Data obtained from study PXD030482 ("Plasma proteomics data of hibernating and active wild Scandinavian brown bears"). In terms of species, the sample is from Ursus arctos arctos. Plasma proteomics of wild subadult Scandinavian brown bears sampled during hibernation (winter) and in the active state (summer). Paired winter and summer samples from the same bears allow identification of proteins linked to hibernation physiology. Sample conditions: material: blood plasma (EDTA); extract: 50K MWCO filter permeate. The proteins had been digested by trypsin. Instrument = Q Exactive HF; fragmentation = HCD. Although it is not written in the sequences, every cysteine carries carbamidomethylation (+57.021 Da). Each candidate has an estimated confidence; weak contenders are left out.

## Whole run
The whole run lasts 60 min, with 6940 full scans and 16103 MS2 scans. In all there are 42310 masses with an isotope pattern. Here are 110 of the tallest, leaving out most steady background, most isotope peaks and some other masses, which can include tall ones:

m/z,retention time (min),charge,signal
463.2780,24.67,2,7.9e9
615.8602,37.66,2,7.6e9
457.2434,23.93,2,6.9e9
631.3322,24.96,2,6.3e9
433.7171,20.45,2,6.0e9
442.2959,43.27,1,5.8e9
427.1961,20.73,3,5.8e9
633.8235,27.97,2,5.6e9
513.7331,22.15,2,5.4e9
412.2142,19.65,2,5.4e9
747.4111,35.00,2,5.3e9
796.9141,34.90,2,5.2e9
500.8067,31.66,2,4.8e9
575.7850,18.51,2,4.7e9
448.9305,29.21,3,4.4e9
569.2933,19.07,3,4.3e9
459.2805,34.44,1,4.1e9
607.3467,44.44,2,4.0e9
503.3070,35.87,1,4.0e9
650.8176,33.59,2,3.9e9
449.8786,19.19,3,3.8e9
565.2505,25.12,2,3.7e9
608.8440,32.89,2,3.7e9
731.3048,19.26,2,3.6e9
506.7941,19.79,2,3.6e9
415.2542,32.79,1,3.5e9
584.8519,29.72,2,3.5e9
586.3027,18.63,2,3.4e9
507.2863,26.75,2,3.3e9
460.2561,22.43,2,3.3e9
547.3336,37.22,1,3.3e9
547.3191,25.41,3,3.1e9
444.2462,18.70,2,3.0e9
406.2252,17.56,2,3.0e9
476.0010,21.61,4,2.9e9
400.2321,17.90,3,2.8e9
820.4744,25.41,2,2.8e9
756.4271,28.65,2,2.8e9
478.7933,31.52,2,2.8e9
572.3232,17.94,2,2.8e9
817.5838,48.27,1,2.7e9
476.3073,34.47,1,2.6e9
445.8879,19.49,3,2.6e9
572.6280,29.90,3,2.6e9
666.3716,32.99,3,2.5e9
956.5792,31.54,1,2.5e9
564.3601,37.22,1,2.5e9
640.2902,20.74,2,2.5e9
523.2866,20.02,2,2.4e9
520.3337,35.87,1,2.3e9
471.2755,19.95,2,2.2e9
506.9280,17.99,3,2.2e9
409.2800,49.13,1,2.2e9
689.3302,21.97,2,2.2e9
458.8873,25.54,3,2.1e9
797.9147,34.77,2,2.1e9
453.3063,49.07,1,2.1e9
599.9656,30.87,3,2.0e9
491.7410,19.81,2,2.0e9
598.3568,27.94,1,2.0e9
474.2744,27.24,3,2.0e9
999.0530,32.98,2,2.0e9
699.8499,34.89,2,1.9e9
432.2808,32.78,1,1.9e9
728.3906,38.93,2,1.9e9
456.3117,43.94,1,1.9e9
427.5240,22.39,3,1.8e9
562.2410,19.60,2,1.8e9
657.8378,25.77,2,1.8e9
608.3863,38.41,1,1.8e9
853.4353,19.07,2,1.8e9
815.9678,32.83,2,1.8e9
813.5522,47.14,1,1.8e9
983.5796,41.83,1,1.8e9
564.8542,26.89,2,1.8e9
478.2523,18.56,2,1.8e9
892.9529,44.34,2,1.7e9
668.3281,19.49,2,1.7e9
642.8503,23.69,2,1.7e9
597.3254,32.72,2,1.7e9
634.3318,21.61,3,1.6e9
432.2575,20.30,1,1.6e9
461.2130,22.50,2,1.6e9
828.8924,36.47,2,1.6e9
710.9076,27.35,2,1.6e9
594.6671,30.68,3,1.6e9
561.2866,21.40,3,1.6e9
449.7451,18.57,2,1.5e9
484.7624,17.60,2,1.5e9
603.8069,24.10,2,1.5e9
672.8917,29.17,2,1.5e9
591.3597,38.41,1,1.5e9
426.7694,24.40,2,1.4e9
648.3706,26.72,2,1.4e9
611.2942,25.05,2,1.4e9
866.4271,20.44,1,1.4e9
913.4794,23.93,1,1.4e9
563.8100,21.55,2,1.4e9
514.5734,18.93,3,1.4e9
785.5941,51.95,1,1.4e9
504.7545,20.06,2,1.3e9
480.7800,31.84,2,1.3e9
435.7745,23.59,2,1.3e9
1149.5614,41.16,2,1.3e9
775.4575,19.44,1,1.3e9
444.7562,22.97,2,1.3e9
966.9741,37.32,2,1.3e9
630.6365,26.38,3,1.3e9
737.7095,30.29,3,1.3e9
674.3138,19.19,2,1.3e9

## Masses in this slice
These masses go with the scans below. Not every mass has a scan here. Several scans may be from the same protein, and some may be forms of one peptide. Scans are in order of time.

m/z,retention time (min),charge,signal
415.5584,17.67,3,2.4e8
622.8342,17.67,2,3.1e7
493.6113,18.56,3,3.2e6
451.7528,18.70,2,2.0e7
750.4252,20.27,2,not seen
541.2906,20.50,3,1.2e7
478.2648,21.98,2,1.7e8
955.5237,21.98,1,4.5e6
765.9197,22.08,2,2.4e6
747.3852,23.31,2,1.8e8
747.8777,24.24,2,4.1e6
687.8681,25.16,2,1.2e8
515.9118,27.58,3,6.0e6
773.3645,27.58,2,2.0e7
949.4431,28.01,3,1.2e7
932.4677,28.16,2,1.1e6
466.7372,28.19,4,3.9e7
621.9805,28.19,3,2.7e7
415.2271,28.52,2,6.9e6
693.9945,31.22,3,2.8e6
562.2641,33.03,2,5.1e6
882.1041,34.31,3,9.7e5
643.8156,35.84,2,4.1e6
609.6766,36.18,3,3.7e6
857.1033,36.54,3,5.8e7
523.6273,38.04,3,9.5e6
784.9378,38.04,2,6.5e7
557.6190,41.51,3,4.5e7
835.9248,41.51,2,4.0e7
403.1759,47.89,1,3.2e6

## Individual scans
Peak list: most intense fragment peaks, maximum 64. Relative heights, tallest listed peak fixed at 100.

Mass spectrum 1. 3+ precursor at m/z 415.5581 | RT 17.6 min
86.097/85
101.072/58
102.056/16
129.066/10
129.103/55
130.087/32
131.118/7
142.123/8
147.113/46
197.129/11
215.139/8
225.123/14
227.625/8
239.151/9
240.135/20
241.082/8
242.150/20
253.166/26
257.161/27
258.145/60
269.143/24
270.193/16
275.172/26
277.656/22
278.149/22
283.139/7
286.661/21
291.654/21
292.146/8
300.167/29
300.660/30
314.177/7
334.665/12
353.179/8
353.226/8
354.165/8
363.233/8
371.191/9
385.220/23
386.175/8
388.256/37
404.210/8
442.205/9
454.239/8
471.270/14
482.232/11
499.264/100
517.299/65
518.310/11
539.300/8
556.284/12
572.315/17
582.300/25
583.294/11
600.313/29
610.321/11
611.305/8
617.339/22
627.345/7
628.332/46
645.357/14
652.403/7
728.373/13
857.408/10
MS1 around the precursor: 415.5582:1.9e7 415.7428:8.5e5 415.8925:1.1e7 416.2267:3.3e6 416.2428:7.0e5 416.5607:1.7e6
Interpretation: LRDNTQELQK
ID confidence: 99%
Other candidates: none close
Source protein: Apolipoprotein A-IV (APOA4, A0A8M1FT95, Ursus maritimus)
Identified fragments:
y1 +K	147.113
y2 +Q	275.172
y3 +L	388.256
y4 +E	517.299
y5 +Q	645.357
b2 +LR	270.193
b3 +D	385.220
b4 +N	499.264
b5 +T	600.313
b5++	300.660
b6 +Q	728.373
b7 +E	857.408
y1-H2O	129.103
y1-NH3	130.087
y2-H2O	257.161
y2-NH3	258.145
y5-H2O	627.345
y5-NH3	628.332
y5-H2O++	314.177
b2-NH3	253.166
b4-NH3	482.232
b5-H2O	582.300
b5-H2O++	291.654
b5-NH3++	292.146
a4	471.270
a5	572.315
LQ internal	242.150
QEL internal	371.191
imm L/I	86.097
imm Q	101.072
imm E	102.056

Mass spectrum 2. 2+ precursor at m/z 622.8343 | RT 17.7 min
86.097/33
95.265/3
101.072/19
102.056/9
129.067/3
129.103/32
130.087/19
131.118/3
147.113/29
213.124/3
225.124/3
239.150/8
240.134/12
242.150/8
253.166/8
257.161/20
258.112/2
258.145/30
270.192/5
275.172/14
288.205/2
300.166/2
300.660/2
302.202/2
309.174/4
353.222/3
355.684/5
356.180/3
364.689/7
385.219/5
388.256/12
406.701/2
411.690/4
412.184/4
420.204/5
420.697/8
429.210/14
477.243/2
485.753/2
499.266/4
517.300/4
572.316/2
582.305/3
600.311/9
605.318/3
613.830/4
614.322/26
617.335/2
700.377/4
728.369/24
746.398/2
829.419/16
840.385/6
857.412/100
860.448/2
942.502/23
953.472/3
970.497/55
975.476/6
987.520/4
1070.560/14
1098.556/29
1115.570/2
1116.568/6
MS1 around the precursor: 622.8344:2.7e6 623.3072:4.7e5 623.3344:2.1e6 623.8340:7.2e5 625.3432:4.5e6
Same neutral mass as scan 1, in a different charge state and at about the same time. The peaks in common include that scan's b5, b5++, b6, b7, y1, y2, y3 and y4.
Interpretation: LRDNTQELQK
ID confidence: 99%
Other candidates: none close
Source protein: Apolipoprotein A-IV (APOA4, A0A8M1FT95, Ursus maritimus)
Identified fragments:
y1 +K	147.113
y2 +Q	275.172
y3 +L	388.256
y4 +E	517.300
y7 +NTQ	860.448
y8 +D	975.476
b2 +LR	270.192
b3 +D	385.219
b4 +N	499.266
b5 +T	600.311
b5++	300.660
b6 +Q	728.369
b6++	364.689
b7 +E	857.412
b7++	429.210
b8 +L	970.497
b8++	485.753
b9 +Q	1098.556
y1-H2O	129.103
y1-NH3	130.087
y2-H2O	257.161
y2-NH3	258.145
b2-NH3	253.166
b5-H2O	582.305
b6-H2O++	355.684
b7-NH3	840.385
b7-H2O++	420.204
b7-NH3++	420.697
b8-NH3	953.472
b8-NH3++	477.243
a5	572.316
a6	700.377
a7	829.419
a8	942.502
a9	1070.560
precursor-H2O++	613.830
precursor-NH3++	614.322
LQ internal	242.150
imm L/I	86.097
imm Q	101.072
imm E	102.056

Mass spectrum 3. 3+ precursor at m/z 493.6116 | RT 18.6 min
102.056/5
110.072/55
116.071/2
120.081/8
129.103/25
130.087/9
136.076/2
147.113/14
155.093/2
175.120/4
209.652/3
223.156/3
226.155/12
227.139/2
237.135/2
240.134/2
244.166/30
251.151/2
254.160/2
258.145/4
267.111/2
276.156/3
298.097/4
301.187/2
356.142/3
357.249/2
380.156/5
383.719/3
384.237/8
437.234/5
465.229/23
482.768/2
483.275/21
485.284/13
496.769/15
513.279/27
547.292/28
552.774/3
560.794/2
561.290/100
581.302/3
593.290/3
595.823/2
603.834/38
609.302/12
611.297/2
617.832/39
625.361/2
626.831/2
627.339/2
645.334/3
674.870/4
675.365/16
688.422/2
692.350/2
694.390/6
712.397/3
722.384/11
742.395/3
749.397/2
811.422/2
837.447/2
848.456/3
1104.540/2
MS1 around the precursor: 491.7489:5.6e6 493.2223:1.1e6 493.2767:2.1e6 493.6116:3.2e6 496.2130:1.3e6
Interpretation: LNREPRPEELPK as its M+1 isotope
ID confidence: 99%
Other candidates: none close
Source protein: Monocyte differentiation antigen CD14 (CD14, A0A384C5L2, Ursus maritimus)
Identified fragments:
y1 +K	147.113
y2 +P	244.166
y3 +L	357.249
y8++	483.275
b3 +LNR	384.237
b4 +E	513.279
b6++ +PR	383.719
b8++ +PE	496.769
b9++ +E	561.290
b10++ +L	617.832
y1-H2O	129.103
y1-NH3	130.087
y2-H2O	226.155
y2-NH3	227.139
b9-NH3	1104.540
b9-NH3++	552.774
a4	485.284
PR internal	254.160
PRPEE internal	609.302
PRPEEL internal	722.384
imm E	102.056

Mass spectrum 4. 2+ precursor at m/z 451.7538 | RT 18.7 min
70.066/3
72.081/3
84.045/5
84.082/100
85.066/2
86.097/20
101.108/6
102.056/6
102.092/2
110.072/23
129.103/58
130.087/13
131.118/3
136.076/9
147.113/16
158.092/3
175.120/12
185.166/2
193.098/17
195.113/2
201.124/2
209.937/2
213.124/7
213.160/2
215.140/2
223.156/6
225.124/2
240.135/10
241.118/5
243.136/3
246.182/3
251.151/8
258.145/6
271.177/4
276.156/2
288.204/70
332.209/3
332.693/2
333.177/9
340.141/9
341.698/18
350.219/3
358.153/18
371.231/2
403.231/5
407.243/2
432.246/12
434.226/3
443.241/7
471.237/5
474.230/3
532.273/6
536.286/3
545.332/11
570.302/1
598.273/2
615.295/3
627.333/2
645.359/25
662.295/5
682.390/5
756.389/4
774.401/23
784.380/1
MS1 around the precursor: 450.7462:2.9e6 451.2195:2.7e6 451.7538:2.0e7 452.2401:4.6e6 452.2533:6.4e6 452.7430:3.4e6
Interpretation: KELEDLR
ID confidence: 99%
Other candidates: none close
Source protein: Apolipoprotein A-IV (APOA4, A0A8M1FT95, Ursus maritimus)
Identified fragments:
y1 +R	175.120
y2 +L	288.204
y3 +D	403.231
y4 +E	532.273
y5 +L	645.359
y6 +E	774.401
b2 +KE	258.145
b3 +L	371.231
b5 +ED	615.295
y1-NH3	158.092
y2-NH3	271.177
y6-H2O	756.389
b2-H2O	240.135
b2-NH3	241.118
b5-NH3	598.273
a1	101.108
precursor-NH3++	443.241
imm E-H2O	84.045
imm K-NH3	84.082
imm L/I	86.097
imm E	102.056
Probably co-isolated: GYHLVGEK, 2+, precursor 451.74. Ions: y1 147.113, y2 276.156, y3 333.177, b3 358.153, y4 432.246, b4 471.237, y5 545.332, b5 570.302, y6 682.390

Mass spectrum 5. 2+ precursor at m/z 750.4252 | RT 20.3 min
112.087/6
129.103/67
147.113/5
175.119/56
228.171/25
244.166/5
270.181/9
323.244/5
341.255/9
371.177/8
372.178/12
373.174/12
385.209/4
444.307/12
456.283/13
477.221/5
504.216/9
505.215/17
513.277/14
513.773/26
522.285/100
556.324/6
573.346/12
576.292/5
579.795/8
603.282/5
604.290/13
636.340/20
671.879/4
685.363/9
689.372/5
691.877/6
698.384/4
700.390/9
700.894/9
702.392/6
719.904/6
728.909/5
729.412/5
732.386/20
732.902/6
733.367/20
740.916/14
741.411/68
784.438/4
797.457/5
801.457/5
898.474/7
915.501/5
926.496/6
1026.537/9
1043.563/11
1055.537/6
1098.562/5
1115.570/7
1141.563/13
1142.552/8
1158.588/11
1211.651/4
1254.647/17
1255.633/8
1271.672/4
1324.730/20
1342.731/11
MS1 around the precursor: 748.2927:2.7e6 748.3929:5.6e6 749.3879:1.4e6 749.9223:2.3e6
Interpretation: VKIDQNVEELRR as its M+1 isotope
ID confidence: 99%
Other candidates: none close
Source protein: Apolipoprotein A-IV (APOA4, A0A8M1FT95, Ursus maritimus)
Identified fragments:
y1 +R	175.119
y3 +LR	444.307
y4 +E	573.346
y5 +E	702.392
y6 +V	801.457
y7 +N	915.501
y8 +Q	1043.563
y8++	522.285
y9 +D	1158.588
y9++	579.795
y10 +I	1271.672
y10++	636.340
y11++ +K	700.390
b2 +VK	228.171
b3 +I	341.255
b4 +D	456.283
b6 +QN	698.384
b7 +V	797.457
b8 +E	926.496
b9 +E	1055.537
b11 +LR	1324.730
y4-NH3	556.324
y5-NH3	685.363
y6-NH3	784.438
y7-NH3	898.474
y8-NH3	1026.537
y8-H2O++	513.277
y8-NH3++	513.773
y9-NH3	1141.563
y10-NH3	1254.647
y11-NH3++	691.877
b3-H2O	323.244
precursor-H2O++	740.916
precursor-NH3++	741.411
EEL internal	372.178
imm R-NH3	112.087
y11++ isotope	700.894

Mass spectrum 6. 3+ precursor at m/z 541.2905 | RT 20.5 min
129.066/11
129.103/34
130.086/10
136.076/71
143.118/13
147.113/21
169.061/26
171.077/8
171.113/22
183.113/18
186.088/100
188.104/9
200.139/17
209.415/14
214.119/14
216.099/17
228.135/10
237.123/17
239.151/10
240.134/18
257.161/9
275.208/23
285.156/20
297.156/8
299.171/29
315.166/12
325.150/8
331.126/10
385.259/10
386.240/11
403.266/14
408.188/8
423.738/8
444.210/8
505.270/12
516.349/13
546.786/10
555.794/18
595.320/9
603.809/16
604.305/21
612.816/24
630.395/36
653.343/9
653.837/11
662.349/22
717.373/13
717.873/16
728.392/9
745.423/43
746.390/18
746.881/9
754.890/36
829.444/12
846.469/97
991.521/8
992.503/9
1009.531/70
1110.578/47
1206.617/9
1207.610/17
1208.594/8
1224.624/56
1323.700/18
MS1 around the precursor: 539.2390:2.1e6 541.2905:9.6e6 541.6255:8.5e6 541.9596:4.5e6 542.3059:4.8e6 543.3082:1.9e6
Interpretation: IGQVNTYTDNLQKK
ID confidence: 99%
Other candidates: none close
Source protein: Apolipoprotein A-IV (APOA4, A0A8M1FT95, Ursus maritimus)
Identified fragments:
y1 +K	147.113
y2 +K	275.208
y3 +Q	403.266
y4 +L	516.349
y5 +N	630.395
y6 +D	745.423
y7 +T	846.469
y7++	423.738
y8 +Y	1009.531
y8++	505.270
y9 +T	1110.578
y9++	555.794
y10 +N	1224.624
y10++	612.816
y11 +V	1323.700
y11++	662.349
y13++ +GQ	754.890
b2 +IG	171.113
b3 +Q	299.171
y1-H2O	129.103
y1-NH3	130.086
y3-H2O	385.259
y3-NH3	386.240
y6-NH3	728.392
y7-NH3	829.444
y8-H2O	991.521
y8-NH3	992.503
y9-H2O++	546.786
y10-H2O	1206.617
y10-H2O++	603.809
y10-NH3++	604.305
y11-H2O++	653.343
y11-NH3++	653.837
y12-H2O++	717.373
y12-NH3++	717.873
b6-H2O	595.320
a2	143.118
GQ internal	186.088
NT-CO internal	188.104
QV-CO internal	200.139
VN internal	214.119
NT internal	216.099
QV internal	228.135
QK internal	257.161
GQV internal	285.156
VNT-H2O internal	297.156
VNT internal	315.166
TDN internal	331.126
TDNL internal	444.210
imm Y	136.076

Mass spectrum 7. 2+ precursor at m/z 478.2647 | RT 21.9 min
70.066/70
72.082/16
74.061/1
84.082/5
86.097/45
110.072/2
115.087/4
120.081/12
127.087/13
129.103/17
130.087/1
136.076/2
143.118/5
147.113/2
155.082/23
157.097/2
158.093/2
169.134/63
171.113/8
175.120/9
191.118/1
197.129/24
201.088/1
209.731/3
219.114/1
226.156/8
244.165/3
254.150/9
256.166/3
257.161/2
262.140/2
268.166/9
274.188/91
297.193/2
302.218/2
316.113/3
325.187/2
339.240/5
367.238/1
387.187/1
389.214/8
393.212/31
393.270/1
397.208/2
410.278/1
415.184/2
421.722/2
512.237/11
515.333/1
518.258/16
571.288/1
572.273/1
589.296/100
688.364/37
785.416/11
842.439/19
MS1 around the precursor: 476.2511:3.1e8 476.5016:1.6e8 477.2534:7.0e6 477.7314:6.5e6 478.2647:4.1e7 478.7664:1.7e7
Interpretation: LGPVAEDVR
ID confidence: 99%
Other candidates: none close
Source protein: Apolipoprotein A-IV (APOA4, A0A8M1FT95, Ursus maritimus)
Identified fragments:
y1 +R	175.120
y2 +V	274.188
y3 +D	389.214
y4 +E	518.258
y5 +A	589.296
y6 +V	688.364
y7 +P	785.416
y7++	393.212
y8 +G	842.439
y8++	421.722
b2 +LG	171.113
b3 +P	268.166
b4 +V	367.238
y1-NH3	158.093
y2-NH3	257.161
y5-H2O	571.288
y5-NH3	572.273
a2	143.118
a4	339.240
GP-CO internal	127.087
GP internal	155.082
PV-CO internal	169.134
PV internal	197.129
AE internal	201.088
GPV internal	254.150
AED internal	316.113
GPVA internal	325.187
PVAE internal	397.208
VAED internal	415.184
PVAED internal	512.237
imm P	70.066
imm V	72.082
imm L/I	86.097

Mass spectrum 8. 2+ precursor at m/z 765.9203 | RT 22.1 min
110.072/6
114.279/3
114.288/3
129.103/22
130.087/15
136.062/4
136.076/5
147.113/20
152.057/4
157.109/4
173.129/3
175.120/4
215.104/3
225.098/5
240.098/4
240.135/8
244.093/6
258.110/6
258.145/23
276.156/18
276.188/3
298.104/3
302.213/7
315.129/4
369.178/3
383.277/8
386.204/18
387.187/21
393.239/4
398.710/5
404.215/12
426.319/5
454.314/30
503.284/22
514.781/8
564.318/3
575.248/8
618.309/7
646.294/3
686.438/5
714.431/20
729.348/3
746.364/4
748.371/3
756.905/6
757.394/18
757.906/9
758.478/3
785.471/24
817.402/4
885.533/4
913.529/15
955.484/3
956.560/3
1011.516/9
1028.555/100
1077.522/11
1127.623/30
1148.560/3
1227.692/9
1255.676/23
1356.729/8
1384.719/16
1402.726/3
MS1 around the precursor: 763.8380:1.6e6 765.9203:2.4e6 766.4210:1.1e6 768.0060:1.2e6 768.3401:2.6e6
Interpretation: RILAPYAQDVQEK
ID confidence: 99%
Other candidates: none close
Source protein: Apolipoprotein A-IV (APOA4, A0A8M1FT95, Ursus maritimus)
Identified fragments:
y1 +K	147.113
y2 +E	276.156
y3 +Q	404.215
y4 +V	503.284
y5 +D	618.309
y6 +Q	746.364
y7 +A	817.402
y9 +PY	1077.522
y10 +A	1148.560
b3 +RIL	383.277
b4 +A	454.314
b6 +PY	714.431
b7 +A	785.471
b7++	393.239
b8 +Q	913.529
b9 +D	1028.555
b9++	514.781
b10 +V	1127.623
b10++	564.318
b11 +Q	1255.676
b12 +E	1384.719
y1-H2O	129.103
y1-NH3	130.087
y2-H2O	258.145
y3-H2O	386.204
y3-NH3	387.187
y6-NH3	729.348
y12-H2O	1356.729
a4	426.319
a6	686.438
a8	885.533
a11	1227.692
DV internal	215.104
QE-H2O internal	240.098
QD internal	244.093
QE internal	258.110
AQD internal	315.129
PYAQD internal	575.248
imm Y	136.076

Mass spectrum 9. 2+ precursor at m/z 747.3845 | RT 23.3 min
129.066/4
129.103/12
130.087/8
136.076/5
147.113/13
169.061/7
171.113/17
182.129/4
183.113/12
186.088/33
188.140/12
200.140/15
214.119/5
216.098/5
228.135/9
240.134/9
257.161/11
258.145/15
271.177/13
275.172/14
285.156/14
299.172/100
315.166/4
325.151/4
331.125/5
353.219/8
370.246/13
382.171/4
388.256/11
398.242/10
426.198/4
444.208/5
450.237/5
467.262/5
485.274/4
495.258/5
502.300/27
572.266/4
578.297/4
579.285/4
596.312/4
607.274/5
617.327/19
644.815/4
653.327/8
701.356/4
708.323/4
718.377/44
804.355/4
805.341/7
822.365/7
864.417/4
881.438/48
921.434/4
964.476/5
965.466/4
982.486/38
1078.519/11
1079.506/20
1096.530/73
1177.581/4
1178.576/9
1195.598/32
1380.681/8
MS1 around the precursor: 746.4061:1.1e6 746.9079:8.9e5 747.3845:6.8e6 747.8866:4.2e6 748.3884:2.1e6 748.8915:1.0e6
Relative to scan 6, this peptide measures about 128.10 Da lighter. Shared peaks include that scan's b2, b3 and y1. Moved by the same mass: scan 6's y3 to 275.172 (y2 here), y4 to 388.256 (y3 here), y5 to 502.300 (y4 here), y6 to 617.327 (y5 here), y7 to 718.377 (y6 here).
Interpretation: IGQVNTYTDNLQK
ID confidence: 99%
Other candidates: none close
Source protein: Apolipoprotein A-IV (APOA4, A0A8M1FT95, Ursus maritimus)
Identified fragments:
y1 +K	147.113
y2 +Q	275.172
y3 +L	388.256
y4 +N	502.300
y5 +D	617.327
y6 +T	718.377
y7 +Y	881.438
y8 +T	982.486
y9 +N	1096.530
y10 +V	1195.598
y12 +GQ	1380.681
b2 +IG	171.113
b3 +Q	299.172
b4 +V	398.242
y1-H2O	129.103
y1-NH3	130.087
y2-H2O	257.161
y2-NH3	258.145
y3-H2O	370.246
y4-NH3	485.274
y7-NH3	864.417
y8-H2O	964.476
y8-NH3	965.466
y9-H2O	1078.519
y9-NH3	1079.506
y10-H2O	1177.581
y10-NH3	1178.576
y11-H2O++	653.327
b5-NH3	495.258
a3	271.177
GQ internal	186.088
QV-CO internal	200.140
VN internal	214.119
NT internal	216.098
QV internal	228.135
GQV internal	285.156
VNT internal	315.166
TDN internal	331.125
TDNL internal	444.208
imm Y	136.076

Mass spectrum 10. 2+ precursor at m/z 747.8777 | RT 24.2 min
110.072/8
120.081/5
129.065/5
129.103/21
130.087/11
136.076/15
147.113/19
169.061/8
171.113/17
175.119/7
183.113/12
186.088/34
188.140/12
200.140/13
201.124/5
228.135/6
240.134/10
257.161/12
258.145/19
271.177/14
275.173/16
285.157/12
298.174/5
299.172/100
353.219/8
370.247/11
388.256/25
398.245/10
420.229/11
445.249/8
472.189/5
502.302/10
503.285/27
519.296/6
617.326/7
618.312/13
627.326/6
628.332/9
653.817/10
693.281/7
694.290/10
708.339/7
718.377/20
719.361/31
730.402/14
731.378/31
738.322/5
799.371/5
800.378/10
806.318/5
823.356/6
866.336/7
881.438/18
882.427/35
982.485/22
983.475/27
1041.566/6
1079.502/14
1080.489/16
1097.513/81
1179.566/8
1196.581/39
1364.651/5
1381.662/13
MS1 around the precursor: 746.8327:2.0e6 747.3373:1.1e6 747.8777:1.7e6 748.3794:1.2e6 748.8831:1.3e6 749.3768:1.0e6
Relative to scan 9, this peptide measures about 0.99 Da heavier. Shared peaks include scan 9's b2, b3, b4, y1, y2 and y3. Moved by the same mass: scan 9's y4 to 503.285, y5 to 618.312, y6 to 719.361, y7 to 882.427, y8 to 983.475.
Interpretation: IGQVNTYTDN(+0.98)LQK
ID confidence: 85%
Other candidates: IGQVN(+0.98)TYTDNLQK, 10%
These differ only in where the modification sits.
Source protein: Apolipoprotein A-IV (APOA4, A0A8M1FT95, Ursus maritimus)
Identified fragments for the first candidate:
y1 +K	147.113
y2 +Q	275.173
y3 +L	388.256
y4 +N(+0.98)	503.285
y5 +D	618.312
y6 +T	719.361
y7 +Y	882.427
y8 +T	983.475
y9 +N	1097.513
y10 +V	1196.581
y12 +GQ	1381.662
b2 +IG	171.113
b3 +Q	299.172
b4 +V	398.245
y1-H2O	129.103
y1-NH3	130.087
y2-H2O	257.161
y2-NH3	258.145
y3-H2O	370.247
y9-H2O	1079.502
y9-NH3	1080.489
y10-NH3	1179.566
y11-H2O++	653.817
y12-NH3	1364.651
a3	271.177
GQ internal	186.088
QV-CO internal	200.140
QV internal	228.135
GQV internal	285.157
imm Y	136.076

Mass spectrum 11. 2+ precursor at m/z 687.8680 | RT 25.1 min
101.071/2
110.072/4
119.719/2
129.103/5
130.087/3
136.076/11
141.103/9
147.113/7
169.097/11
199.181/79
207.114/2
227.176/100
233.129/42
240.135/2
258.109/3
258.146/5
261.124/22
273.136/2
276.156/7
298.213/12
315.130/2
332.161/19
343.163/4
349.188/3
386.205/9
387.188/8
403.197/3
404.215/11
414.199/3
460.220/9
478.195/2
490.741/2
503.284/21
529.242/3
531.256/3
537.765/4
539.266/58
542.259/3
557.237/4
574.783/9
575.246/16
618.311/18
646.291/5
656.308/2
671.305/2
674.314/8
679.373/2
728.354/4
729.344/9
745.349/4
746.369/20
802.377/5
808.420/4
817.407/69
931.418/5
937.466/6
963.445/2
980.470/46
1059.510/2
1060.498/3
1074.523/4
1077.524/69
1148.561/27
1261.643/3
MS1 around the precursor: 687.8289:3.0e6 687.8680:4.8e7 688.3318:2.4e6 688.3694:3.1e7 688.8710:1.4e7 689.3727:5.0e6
Against scan 8, the neutral mass is about 156.10 Da lighter. The peaks in common include scan 8's y2, y3, y4, y5, y6, y7, y9 and y10. Shifted by that mass: that scan's b3 to 227.176 (b2 here), b4 to 298.213 (b3 here).
Interpretation: ILAPYAQDVQEK
ID confidence: 99%
Other candidates: none close
Source protein: Apolipoprotein A-IV (APOA4, A0A8M1FT95, Ursus maritimus)
Identified fragments:
y1 +K	147.113
y2 +E	276.156
y3 +Q	404.215
y4 +V	503.284
y5 +D	618.311
y6 +Q	746.369
y7 +A	817.407
y8 +Y	980.470
y8++	490.741
y9 +P	1077.524
y9++	539.266
y10 +A	1148.561
y10++	574.783
y11 +L	1261.643
b2 +IL	227.176
b3 +A	298.213
y1-H2O	129.103
y1-NH3	130.087
y2-H2O	258.146
y3-H2O	386.205
y3-NH3	387.188
y6-H2O	728.354
y6-NH3	729.344
y8-NH3	963.445
y9-H2O	1059.510
y9-NH3	1060.498
a2	199.181
AP-CO internal	141.103
AP internal	169.097
PY-CO internal	233.129
QE internal	258.109
PY internal	261.124
AQD internal	315.130
APY internal	332.161
QDV internal	343.163
APYA internal	403.197
AQDV internal	414.199
PYAQ internal	460.220
YAQD internal	478.195
PYAQD internal	575.246
PYAQDV internal	674.314
imm Q	101.071
imm Y	136.076

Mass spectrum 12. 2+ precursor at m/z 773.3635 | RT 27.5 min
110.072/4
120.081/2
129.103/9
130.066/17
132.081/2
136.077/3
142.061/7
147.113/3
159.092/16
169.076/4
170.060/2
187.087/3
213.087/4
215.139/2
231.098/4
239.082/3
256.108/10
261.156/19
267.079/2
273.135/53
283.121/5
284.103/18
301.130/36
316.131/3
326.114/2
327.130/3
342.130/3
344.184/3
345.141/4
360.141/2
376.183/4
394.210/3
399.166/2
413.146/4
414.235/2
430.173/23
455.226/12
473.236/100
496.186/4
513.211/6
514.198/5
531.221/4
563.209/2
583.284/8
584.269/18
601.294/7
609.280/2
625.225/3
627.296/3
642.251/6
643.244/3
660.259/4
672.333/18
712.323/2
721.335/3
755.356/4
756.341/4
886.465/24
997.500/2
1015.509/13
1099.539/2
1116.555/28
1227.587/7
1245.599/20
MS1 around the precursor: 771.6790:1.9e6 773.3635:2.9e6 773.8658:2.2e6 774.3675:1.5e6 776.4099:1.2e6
Interpretation: NWETEITAQPDGGK
ID confidence: 99%
Other candidates: none close
Source protein: Tetranectin (CLEC3B, A0A384D5Y5, Ursus maritimus)
Identified fragments:
y1 +K	147.113
y3 +GG	261.156
y4 +D	376.183
y5 +P	473.236
y6 +Q	601.294
y7 +A	672.333
y9 +IT	886.465
y10 +E	1015.509
y11 +T	1116.555
y12 +E	1245.599
b2 +NW	301.130
b3 +E	430.173
b4 +T	531.221
b5 +E	660.259
y1-H2O	129.103
y5-H2O	455.226
y6-H2O	583.284
y6-NH3	584.269
y10-H2O	997.500
y12-H2O	1227.587
b2-H2O	283.121
b2-NH3	284.103
b3-NH3	413.146
b4-H2O	513.211
b4-NH3	514.198
b5-H2O	642.251
a2	273.135
PD internal	213.087
IT internal	215.139
ET internal	231.098
WE internal	316.131
PDGG internal	327.130
ETE-H2O internal	342.130
TEI internal	344.184
ETE internal	360.141
ITAQ internal	414.235
imm W	159.092

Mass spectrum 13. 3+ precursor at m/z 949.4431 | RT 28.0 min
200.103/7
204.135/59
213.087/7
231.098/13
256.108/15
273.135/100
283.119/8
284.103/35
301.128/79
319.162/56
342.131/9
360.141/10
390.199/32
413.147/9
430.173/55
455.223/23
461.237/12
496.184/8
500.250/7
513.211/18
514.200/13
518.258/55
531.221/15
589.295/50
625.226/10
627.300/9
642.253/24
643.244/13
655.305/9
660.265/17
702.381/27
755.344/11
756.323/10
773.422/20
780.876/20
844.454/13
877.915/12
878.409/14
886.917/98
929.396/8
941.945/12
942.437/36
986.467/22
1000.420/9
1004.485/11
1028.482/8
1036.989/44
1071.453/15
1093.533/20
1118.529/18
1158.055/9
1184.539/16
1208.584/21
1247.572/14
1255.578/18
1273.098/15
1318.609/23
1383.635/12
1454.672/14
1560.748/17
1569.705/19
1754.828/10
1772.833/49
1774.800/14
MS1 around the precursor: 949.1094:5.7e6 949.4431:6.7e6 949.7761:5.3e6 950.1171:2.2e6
Interpretation: NWETEITAQPDGGKAENCAALAGAAN(+0.98)GK as its M+1 isotope
ID confidence: 90%
Other candidates: none close
Source protein: Tetranectin (CLEC3B, A0A384D5Y5, Ursus maritimus)
Identified fragments:
y2 +GK	204.135
y3 +N(+0.98)	319.162
y4 +A	390.199
y5 +A	461.237
y6 +G	518.258
y7 +A	589.295
y8 +L	702.381
y9 +A	773.422
y10 +A	844.454
y11 +C	1004.485
y12 +N	1118.529
y13 +E	1247.572
y14 +A	1318.609
y17 +GGK	1560.748
y17++	780.876
y19 +PD	1772.833
y19++	886.917
y21++ +AQ	986.467
y22++ +T	1036.989
y23++ +I	1093.533
y24++ +E	1158.055
y25++ +T	1208.584
y26++ +E	1273.098
b2 +NW	301.128
b3 +E	430.173
b4 +T	531.221
b5 +E	660.265
y19-H2O	1754.828
y19-H2O++	877.915
y19-NH3++	878.409
y20-H2O++	941.945
y20-NH3++	942.437
y22-NH3++	1028.482
b2-H2O	283.119
b2-NH3	284.103
b3-NH3	413.147
b4-H2O	513.211
b4-NH3	514.200
b5-H2O	642.253
b6-H2O	755.344
b6-NH3	756.323
b23-NH3++	1184.539
b25-NH3++	1255.578
a2	273.135
AQ internal	200.103
PD internal	213.087
ET internal	231.098
ETE-H2O internal	342.131
ETE internal	360.141
PDGGK internal	455.223

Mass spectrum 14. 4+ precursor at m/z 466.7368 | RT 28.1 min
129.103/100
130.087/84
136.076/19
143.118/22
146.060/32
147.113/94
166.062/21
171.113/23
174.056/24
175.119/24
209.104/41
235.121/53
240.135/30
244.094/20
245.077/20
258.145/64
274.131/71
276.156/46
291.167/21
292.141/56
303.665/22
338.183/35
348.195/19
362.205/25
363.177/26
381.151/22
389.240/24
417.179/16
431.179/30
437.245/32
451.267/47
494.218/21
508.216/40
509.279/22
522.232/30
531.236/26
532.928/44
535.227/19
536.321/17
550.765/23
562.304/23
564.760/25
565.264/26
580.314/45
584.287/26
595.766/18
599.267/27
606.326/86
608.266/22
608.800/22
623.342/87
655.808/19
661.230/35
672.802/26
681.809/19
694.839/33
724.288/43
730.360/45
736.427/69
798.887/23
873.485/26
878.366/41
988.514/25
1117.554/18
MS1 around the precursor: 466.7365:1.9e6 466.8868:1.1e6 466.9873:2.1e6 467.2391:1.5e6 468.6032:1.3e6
Interpretation: LGPHAGDVEDHLSFLEK
ID confidence: 99%
Other candidates: none close
Source protein: Apolipoprotein A-IV (APOA4, A0A8M1FT95, Ursus maritimus)
Identified fragments:
y1 +K	147.113
y2 +E	276.156
y3 +L	389.240
y5 +SF	623.342
y6 +L	736.427
y7 +H	873.485
y7++	437.245
y8 +D	988.514
y9 +E	1117.554
y12++ +GDV	694.839
y13++ +A	730.360
y14++ +H	798.887
y14+++	532.928
y16+++ +GP	584.287
b2 +LG	171.113
b11++	564.760
y1-H2O	129.103
y1-NH3	130.087
y2-H2O	258.145
y9-NH3++	550.765
b13-H2O++	655.808
a2	143.118
AGD internal	244.094
GPH internal	292.141
HLS internal	338.183
LSF internal	348.195
GPHA internal	363.177
HAGD internal	381.151
b11++ isotope	565.264

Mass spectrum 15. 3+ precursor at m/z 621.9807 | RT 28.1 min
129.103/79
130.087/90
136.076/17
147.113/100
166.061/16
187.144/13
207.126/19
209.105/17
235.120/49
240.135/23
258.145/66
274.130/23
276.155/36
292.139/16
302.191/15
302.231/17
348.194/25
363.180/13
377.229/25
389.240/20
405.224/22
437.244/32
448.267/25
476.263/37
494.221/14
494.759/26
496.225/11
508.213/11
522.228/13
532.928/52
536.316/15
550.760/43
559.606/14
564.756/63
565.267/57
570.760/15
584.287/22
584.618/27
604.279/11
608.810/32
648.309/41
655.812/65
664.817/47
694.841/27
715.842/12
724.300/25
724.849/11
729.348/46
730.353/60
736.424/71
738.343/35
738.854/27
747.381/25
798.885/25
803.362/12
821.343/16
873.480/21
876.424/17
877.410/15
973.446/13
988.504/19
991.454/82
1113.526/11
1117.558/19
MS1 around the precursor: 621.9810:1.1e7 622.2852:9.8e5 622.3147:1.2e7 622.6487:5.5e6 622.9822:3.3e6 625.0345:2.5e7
The same neutral mass as scan 14, in a different charge state and at about the same time. Recurring here: that scan's y7++, y8, y9, y12++, y13++, y14++, y14+++ and y16+++.
Interpretation: LGPHAGDVEDHLSFLEK
ID confidence: 99%
Other candidates: none close
Source protein: Apolipoprotein A-IV (APOA4, A0A8M1FT95, Ursus maritimus)
Identified fragments:
y1 +K	147.113
y2 +E	276.155
y3 +L	389.240
y4 +F	536.316
y6 +LS	736.424
y7 +H	873.480
y7++	437.244
y8 +D	988.504
y8++	494.759
y9 +E	1117.558
y10++ +V	608.810
y12++ +GD	694.841
y13++ +A	730.353
y14++ +H	798.885
y14+++	532.928
y16+++ +GP	584.287
b4	405.224
b5 +A	476.263
b7 +GD	648.309
b8 +V	747.381
b9 +E	876.424
b10 +D	991.454
b10++	496.225
b11++ +H	564.756
b13++ +LS	664.817
b14++ +F	738.343
y1-H2O	129.103
y1-NH3	130.087
y2-H2O	258.145
y9-NH3++	550.760
b10-H2O	973.446
b13-H2O++	655.812
b14-H2O++	729.348
a4	377.229
a5	448.267
PH-CO internal	207.126
HA internal	209.105
PH internal	235.120
GPH internal	292.139
LSF internal	348.194
GPHA internal	363.180
y16+++ isotope	584.618

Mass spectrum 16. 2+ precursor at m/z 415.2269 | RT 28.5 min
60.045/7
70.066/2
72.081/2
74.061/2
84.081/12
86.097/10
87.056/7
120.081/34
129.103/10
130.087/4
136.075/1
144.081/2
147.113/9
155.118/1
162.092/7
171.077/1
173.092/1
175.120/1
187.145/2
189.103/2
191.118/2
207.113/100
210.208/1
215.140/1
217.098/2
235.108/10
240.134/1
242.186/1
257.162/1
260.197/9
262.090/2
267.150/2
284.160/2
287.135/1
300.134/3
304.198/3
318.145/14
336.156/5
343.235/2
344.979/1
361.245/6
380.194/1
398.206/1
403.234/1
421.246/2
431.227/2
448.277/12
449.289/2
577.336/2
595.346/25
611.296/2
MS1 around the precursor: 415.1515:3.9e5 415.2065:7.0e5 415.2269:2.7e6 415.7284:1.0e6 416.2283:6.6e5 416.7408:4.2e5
Interpretation: SFFSTLK
ID confidence: 99%
Other candidates: none close
Source protein: Apolipoprotein A-IV (APOA4, A0A8M1FT95, Ursus maritimus)
Identified fragments:
y1 +K	147.113
y2 +L	260.197
y3 +T	361.245
y4 +S	448.277
y5 +F	595.346
b2 +SF	235.108
y1-H2O	129.103
y1-NH3	130.087
y2-H2O	242.186
y3-H2O	343.235
y5-H2O	577.336
b2-H2O	217.098
a1	60.045
a2	207.113
TL-CO internal	187.145
TL internal	215.140
FST-H2O internal	318.145
FST internal	336.156
imm T	74.061
imm K-NH3	84.081
imm L/I	86.097
imm F	120.081

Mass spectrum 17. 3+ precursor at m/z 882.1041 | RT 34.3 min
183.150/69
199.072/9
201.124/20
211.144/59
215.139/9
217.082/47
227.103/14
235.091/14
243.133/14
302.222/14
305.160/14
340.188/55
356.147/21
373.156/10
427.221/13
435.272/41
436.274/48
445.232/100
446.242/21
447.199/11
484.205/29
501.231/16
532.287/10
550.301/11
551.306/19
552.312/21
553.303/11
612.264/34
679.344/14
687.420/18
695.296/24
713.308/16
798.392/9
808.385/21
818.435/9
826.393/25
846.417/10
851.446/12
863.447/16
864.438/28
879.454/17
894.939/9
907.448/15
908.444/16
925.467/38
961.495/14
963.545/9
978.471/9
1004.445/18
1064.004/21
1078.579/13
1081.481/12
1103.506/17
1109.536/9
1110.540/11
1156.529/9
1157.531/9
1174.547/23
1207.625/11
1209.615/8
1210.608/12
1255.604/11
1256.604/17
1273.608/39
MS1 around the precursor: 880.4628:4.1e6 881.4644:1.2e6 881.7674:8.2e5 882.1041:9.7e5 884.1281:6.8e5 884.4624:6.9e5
Interpretation: EKENQDM(+15.99)LVAVPEEQQTLVPLES as its M+2 isotope
ID confidence: 90%
Other candidates: none close
Source protein: Apolipoprotein A-IV (APOA4, A0A8M1FT95, Ursus maritimus)
Identified fragments:
y2 +ES	235.091
y4 +PL	445.232
b4	501.231
b8	1004.445
b9 +V	1103.506
b10 +A	1174.547
b11 +V	1273.608
y2-H2O	217.082
y4-H2O	427.221
b4-NH3	484.205
b5-NH3	612.264
b10-CH4SO	1110.540
b10-H2O	1156.529
b10-NH3	1157.531
b11-CH4SO	1209.615
b11-H2O	1255.604
b11-NH3	1256.604
PLE internal	340.188
PEE internal	356.147
PEEQQT internal	713.308
b11-CH4SO isotope	1210.608

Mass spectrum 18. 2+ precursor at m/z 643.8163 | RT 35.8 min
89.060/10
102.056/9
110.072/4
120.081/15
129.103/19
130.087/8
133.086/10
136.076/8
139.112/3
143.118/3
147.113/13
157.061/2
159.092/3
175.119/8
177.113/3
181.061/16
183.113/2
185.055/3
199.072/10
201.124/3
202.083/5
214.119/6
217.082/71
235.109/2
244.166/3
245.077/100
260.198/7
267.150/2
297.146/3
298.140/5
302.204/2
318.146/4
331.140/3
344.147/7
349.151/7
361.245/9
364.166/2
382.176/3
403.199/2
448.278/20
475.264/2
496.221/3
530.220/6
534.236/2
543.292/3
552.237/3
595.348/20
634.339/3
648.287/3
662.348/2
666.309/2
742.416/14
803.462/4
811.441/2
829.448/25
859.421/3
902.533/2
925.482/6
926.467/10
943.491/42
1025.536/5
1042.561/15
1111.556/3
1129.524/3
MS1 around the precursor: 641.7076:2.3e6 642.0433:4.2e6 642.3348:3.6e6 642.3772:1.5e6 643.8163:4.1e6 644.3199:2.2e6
Against scan 16, the neutral mass is about 457.18 Da heavier. The peaks in common include that scan's y1, y2, y3, y4 and y5.
Interpretation: DEVNSFFSTLK
ID confidence: 99%
Other candidates: none close
Source protein: Apolipoprotein A-IV (APOA4, A0A8M1FT95, Ursus maritimus)
Identified fragments:
y1 +K	147.113
y2 +L	260.198
y3 +T	361.245
y4 +S	448.278
y5 +F	595.348
y6 +F	742.416
y7 +S	829.448
y8 +N	943.491
y9 +V	1042.561
b2 +DE	245.077
b3 +V	344.147
y1-H2O	129.103
y1-NH3	130.087
y7-H2O	811.441
y8-H2O	925.482
y8-NH3	926.467
y9-NH3	1025.536
a2	217.082
NS internal	202.083
VN internal	214.119
SF internal	235.109
NSF-H2O internal	331.140
NSF internal	349.151
SFF-H2O internal	364.166
SFF internal	382.176
NSFF internal	496.221
imm E	102.056
imm F	120.081

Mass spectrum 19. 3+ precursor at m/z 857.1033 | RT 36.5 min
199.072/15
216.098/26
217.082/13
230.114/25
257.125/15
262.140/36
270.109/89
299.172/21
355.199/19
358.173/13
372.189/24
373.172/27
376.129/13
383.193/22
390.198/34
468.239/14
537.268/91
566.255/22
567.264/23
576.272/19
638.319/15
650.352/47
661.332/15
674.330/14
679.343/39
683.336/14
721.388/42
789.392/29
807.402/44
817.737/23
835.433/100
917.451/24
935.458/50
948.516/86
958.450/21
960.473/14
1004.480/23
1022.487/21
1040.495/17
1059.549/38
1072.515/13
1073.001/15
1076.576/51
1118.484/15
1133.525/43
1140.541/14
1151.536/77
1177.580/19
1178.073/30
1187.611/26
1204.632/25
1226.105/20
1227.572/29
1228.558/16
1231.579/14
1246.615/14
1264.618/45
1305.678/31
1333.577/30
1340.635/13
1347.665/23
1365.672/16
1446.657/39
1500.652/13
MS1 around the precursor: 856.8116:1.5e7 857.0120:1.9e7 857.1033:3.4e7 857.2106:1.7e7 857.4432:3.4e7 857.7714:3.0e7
Interpretation: EAVEHLQQSELTQQLNALFQDK
ID confidence: 99%
Other candidates: none close
Source protein: Apolipoprotein A-IV (APOA4, A0A8M1FT95, Ursus maritimus)
Identified fragments:
y2 +DK	262.140
y3 +Q	390.198
y4 +F	537.268
y5 +L	650.352
y6 +A	721.388
y7 +N	835.433
y8 +L	948.516
y9 +Q	1076.576
y10 +Q	1204.632
y11 +T	1305.678
b5	566.255
b6 +L	679.343
b7 +Q	807.402
b8 +Q	935.458
b8++	468.239
b9 +S	1022.487
b10 +E	1151.536
b10++	576.272
b11 +L	1264.618
b12 +T	1365.672
b12++	683.336
b17++	960.473
y3-H2O	372.189
y3-NH3	373.172
y9-NH3	1059.549
y10-NH3	1187.611
b6-H2O	661.332
b7-H2O	789.392
b8-H2O	917.451
b9-H2O	1004.480
b10-H2O	1133.525
b10-H2O++	567.264
b11-H2O	1246.615
b12-H2O	1347.665
b12-H2O++	674.330
SE-H2O internal	199.072
QS internal	216.098
SE internal	217.082
TQ internal	230.114
QQ internal	257.125
LNA internal	299.172
TQQ internal	358.173

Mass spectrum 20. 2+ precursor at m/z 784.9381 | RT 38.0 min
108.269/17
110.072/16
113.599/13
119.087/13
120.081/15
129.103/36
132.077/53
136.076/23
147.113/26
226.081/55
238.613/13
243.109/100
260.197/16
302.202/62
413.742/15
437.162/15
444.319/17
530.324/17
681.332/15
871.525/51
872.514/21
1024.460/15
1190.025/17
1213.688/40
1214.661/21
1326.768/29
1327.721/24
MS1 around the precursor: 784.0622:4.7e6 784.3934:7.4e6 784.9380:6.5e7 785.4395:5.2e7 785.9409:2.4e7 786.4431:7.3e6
Interpretation: NQLDNLAQEVALLK
ID confidence: 90%
Other candidates: none close
Source protein: Tetranectin (CLEC3B, A0A384D5Y5, Ursus maritimus)
Identified fragments:
y1 +K	147.113
y2 +L	260.197
y4 +AL	444.319
y8	871.525
y11 +DNL	1213.688
y12 +L	1326.768
b2 +NQ	243.109
y1-H2O	129.103
b2-NH3	226.081

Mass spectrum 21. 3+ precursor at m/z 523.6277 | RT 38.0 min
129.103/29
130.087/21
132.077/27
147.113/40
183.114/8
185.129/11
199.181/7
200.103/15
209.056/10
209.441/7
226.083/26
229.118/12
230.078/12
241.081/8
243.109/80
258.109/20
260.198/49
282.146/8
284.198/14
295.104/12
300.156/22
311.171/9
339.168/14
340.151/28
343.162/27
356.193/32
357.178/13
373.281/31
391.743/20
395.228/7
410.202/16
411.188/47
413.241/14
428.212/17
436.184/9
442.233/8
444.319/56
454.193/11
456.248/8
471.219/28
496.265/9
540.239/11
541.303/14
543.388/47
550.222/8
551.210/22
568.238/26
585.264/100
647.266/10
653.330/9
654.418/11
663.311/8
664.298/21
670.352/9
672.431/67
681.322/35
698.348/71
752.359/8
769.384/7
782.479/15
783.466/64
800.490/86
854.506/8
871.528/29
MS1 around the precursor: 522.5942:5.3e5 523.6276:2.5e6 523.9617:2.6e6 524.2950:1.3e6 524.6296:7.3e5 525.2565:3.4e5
Same neutral mass as scan 20, in a different charge state and at about the same time. Shared peaks include scan 20's b2, y1, y2, y4 and y8.
Interpretation: NQLDNLAQEVALLK
ID confidence: 99%
Other candidates: none close
Source protein: Tetranectin (CLEC3B, A0A384D5Y5, Ursus maritimus)
Identified fragments:
y1 +K	147.113
y2 +L	260.198
y3 +L	373.281
y4 +A	444.319
y5 +V	543.388
y6 +E	672.431
y7 +Q	800.490
y8 +A	871.528
b2 +NQ	243.109
b3 +L	356.193
b4 +D	471.219
b5 +N	585.264
b6 +L	698.348
b7 +A	769.384
y1-H2O	129.103
y1-NH3	130.087
y6-H2O	654.418
y7-H2O	782.479
y7-NH3	783.466
y7-H2O++	391.743
y8-NH3	854.506
b2-NH3	226.083
b3-NH3	339.168
b4-NH3	454.193
b5-NH3	568.238
b6-NH3	681.322
b7-NH3	752.359
a6	670.352
LA internal	185.129
AQ internal	200.103
LD internal	229.118
DN internal	230.078
QE internal	258.109
EVA-H2O internal	282.146
VAL internal	284.198
EVA internal	300.156
LDN internal	343.162
QLD internal	357.178
EVAL internal	413.241
AQEV internal	428.212
LAQE internal	442.233
LDNL internal	456.248

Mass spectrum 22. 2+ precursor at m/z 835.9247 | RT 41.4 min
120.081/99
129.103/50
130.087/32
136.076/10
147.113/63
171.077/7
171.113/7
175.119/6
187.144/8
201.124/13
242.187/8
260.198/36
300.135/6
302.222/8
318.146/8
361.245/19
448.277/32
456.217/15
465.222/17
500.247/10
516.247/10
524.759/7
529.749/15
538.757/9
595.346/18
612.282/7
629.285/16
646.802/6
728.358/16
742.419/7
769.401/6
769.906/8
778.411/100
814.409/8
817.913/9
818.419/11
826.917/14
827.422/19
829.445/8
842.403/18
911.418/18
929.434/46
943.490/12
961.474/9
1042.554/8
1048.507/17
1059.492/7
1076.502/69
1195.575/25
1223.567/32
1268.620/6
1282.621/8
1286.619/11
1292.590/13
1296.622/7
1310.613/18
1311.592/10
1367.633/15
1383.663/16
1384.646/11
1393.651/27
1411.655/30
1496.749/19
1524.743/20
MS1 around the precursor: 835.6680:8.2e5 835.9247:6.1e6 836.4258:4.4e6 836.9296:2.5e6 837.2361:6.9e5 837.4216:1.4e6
Relative to scan 18, this peptide measures about 384.22 Da heavier. Shared peaks include scan 18's y2, y3, y4, y5, y6, y7, y8 and y9. Shifted by that mass: that scan's b2 to 629.285 (b5 here), b3 to 728.358 (b6 here).
Interpretation: DLRDEVNSFFSTLK
ID confidence: 99%
Other candidates: none close
Source protein: Apolipoprotein A-IV (APOA4, A0A8M1FT95, Ursus maritimus)
Identified fragments:
y1 +K	147.113
y2 +L	260.198
y3 +T	361.245
y4 +S	448.277
y5 +F	595.346
y6 +F	742.419
y7 +S	829.445
y8 +N	943.490
y9 +V	1042.554
y11 +DE	1286.619
y13++ +LR	778.411
b4	500.247
b5 +E	629.285
b6 +V	728.358
b7 +N	842.403
b8 +S	929.434
b8++	465.222
b9 +F	1076.502
b9++	538.757
b10 +F	1223.567
b11 +S	1310.613
b12 +T	1411.655
b13 +L	1524.743
y1-H2O	129.103
y1-NH3	130.087
y2-H2O	242.187
y11-H2O	1268.620
y13-H2O++	769.401
y13-NH3++	769.906
b8-H2O	911.418
b8-H2O++	456.217
b9-H2O++	529.749
b11-H2O	1292.590
b11-H2O++	646.802
b12-H2O	1393.651
a2	201.124
a7	814.409
a9	1048.507
a10	1195.575
a12	1383.663
a13	1496.749
precursor-H2O++	826.917
imm F	120.081
precursor-H2O++ isotope	827.422

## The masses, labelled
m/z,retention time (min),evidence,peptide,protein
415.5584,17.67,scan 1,LRDNTQELQK,APOA4
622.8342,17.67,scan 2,LRDNTQELQK,APOA4
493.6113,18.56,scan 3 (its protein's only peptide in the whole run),LNREPRPEELPK as its M+1 isotope,CD14 (rests on one peptide)
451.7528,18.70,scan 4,KELEDLR,APOA4
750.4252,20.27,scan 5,VKIDQNVEELRR as its M+1 isotope,APOA4
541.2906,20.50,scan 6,IGQVNTYTDNLQKK,APOA4
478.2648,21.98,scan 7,LGPVAEDVR,APOA4
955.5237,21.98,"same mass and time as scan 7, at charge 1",LGPVAEDVR,APOA4
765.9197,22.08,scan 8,RILAPYAQDVQEK,APOA4
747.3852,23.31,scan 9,IGQVNTYTDNLQK,APOA4
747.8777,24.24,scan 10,IGQVNTYTDN(+0.98)LQK (site uncertain),APOA4
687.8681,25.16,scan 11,ILAPYAQDVQEK,APOA4
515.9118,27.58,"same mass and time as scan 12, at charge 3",NWETEITAQPDGGK,CLEC3B
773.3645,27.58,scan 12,NWETEITAQPDGGK,CLEC3B
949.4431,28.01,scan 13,NWETEITAQPDGGKAENCAALAGAAN(+0.98)GK as its M+1 isotope,CLEC3B
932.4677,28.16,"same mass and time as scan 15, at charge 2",LGPHAGDVEDHLSFLEK,APOA4
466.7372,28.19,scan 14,LGPHAGDVEDHLSFLEK,APOA4
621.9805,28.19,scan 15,LGPHAGDVEDHLSFLEK,APOA4
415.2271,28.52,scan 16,SFFSTLK,APOA4
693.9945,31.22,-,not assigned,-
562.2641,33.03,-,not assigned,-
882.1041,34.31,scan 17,EKENQDM(+15.99)LVAVPEEQQTLVPLES as its M+2 isotope,APOA4
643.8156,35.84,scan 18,DEVNSFFSTLK,APOA4
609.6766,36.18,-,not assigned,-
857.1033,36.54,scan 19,EAVEHLQQSELTQQLNALFQDK,APOA4
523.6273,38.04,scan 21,NQLDNLAQEVALLK,CLEC3B
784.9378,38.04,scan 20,NQLDNLAQEVALLK,CLEC3B
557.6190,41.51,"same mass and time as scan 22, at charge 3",DLRDEVNSFFSTLK,APOA4
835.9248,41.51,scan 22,DLRDEVNSFFSTLK,APOA4
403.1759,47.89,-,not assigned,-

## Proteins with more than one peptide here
- Scans 1, 2, 4, 5, 6, 7, 8, 9, 10, 11, 14, 15, 16, 17, 18, 19 and 22: 14 peptides of Apolipoprotein A-IV (APOA4, A0A8M1FT95, Ursus maritimus). These scans cover residues 44-79, 104-110, 210-233, 267-275, 278-287 and 329-382 of its 382 residues.
- Scans 12, 13, 20 and 21: 3 peptides of Tetranectin (CLEC3B, A0A384D5Y5, Ursus maritimus). These scans cover residues 49-62 and 156-183 of its 202 residues.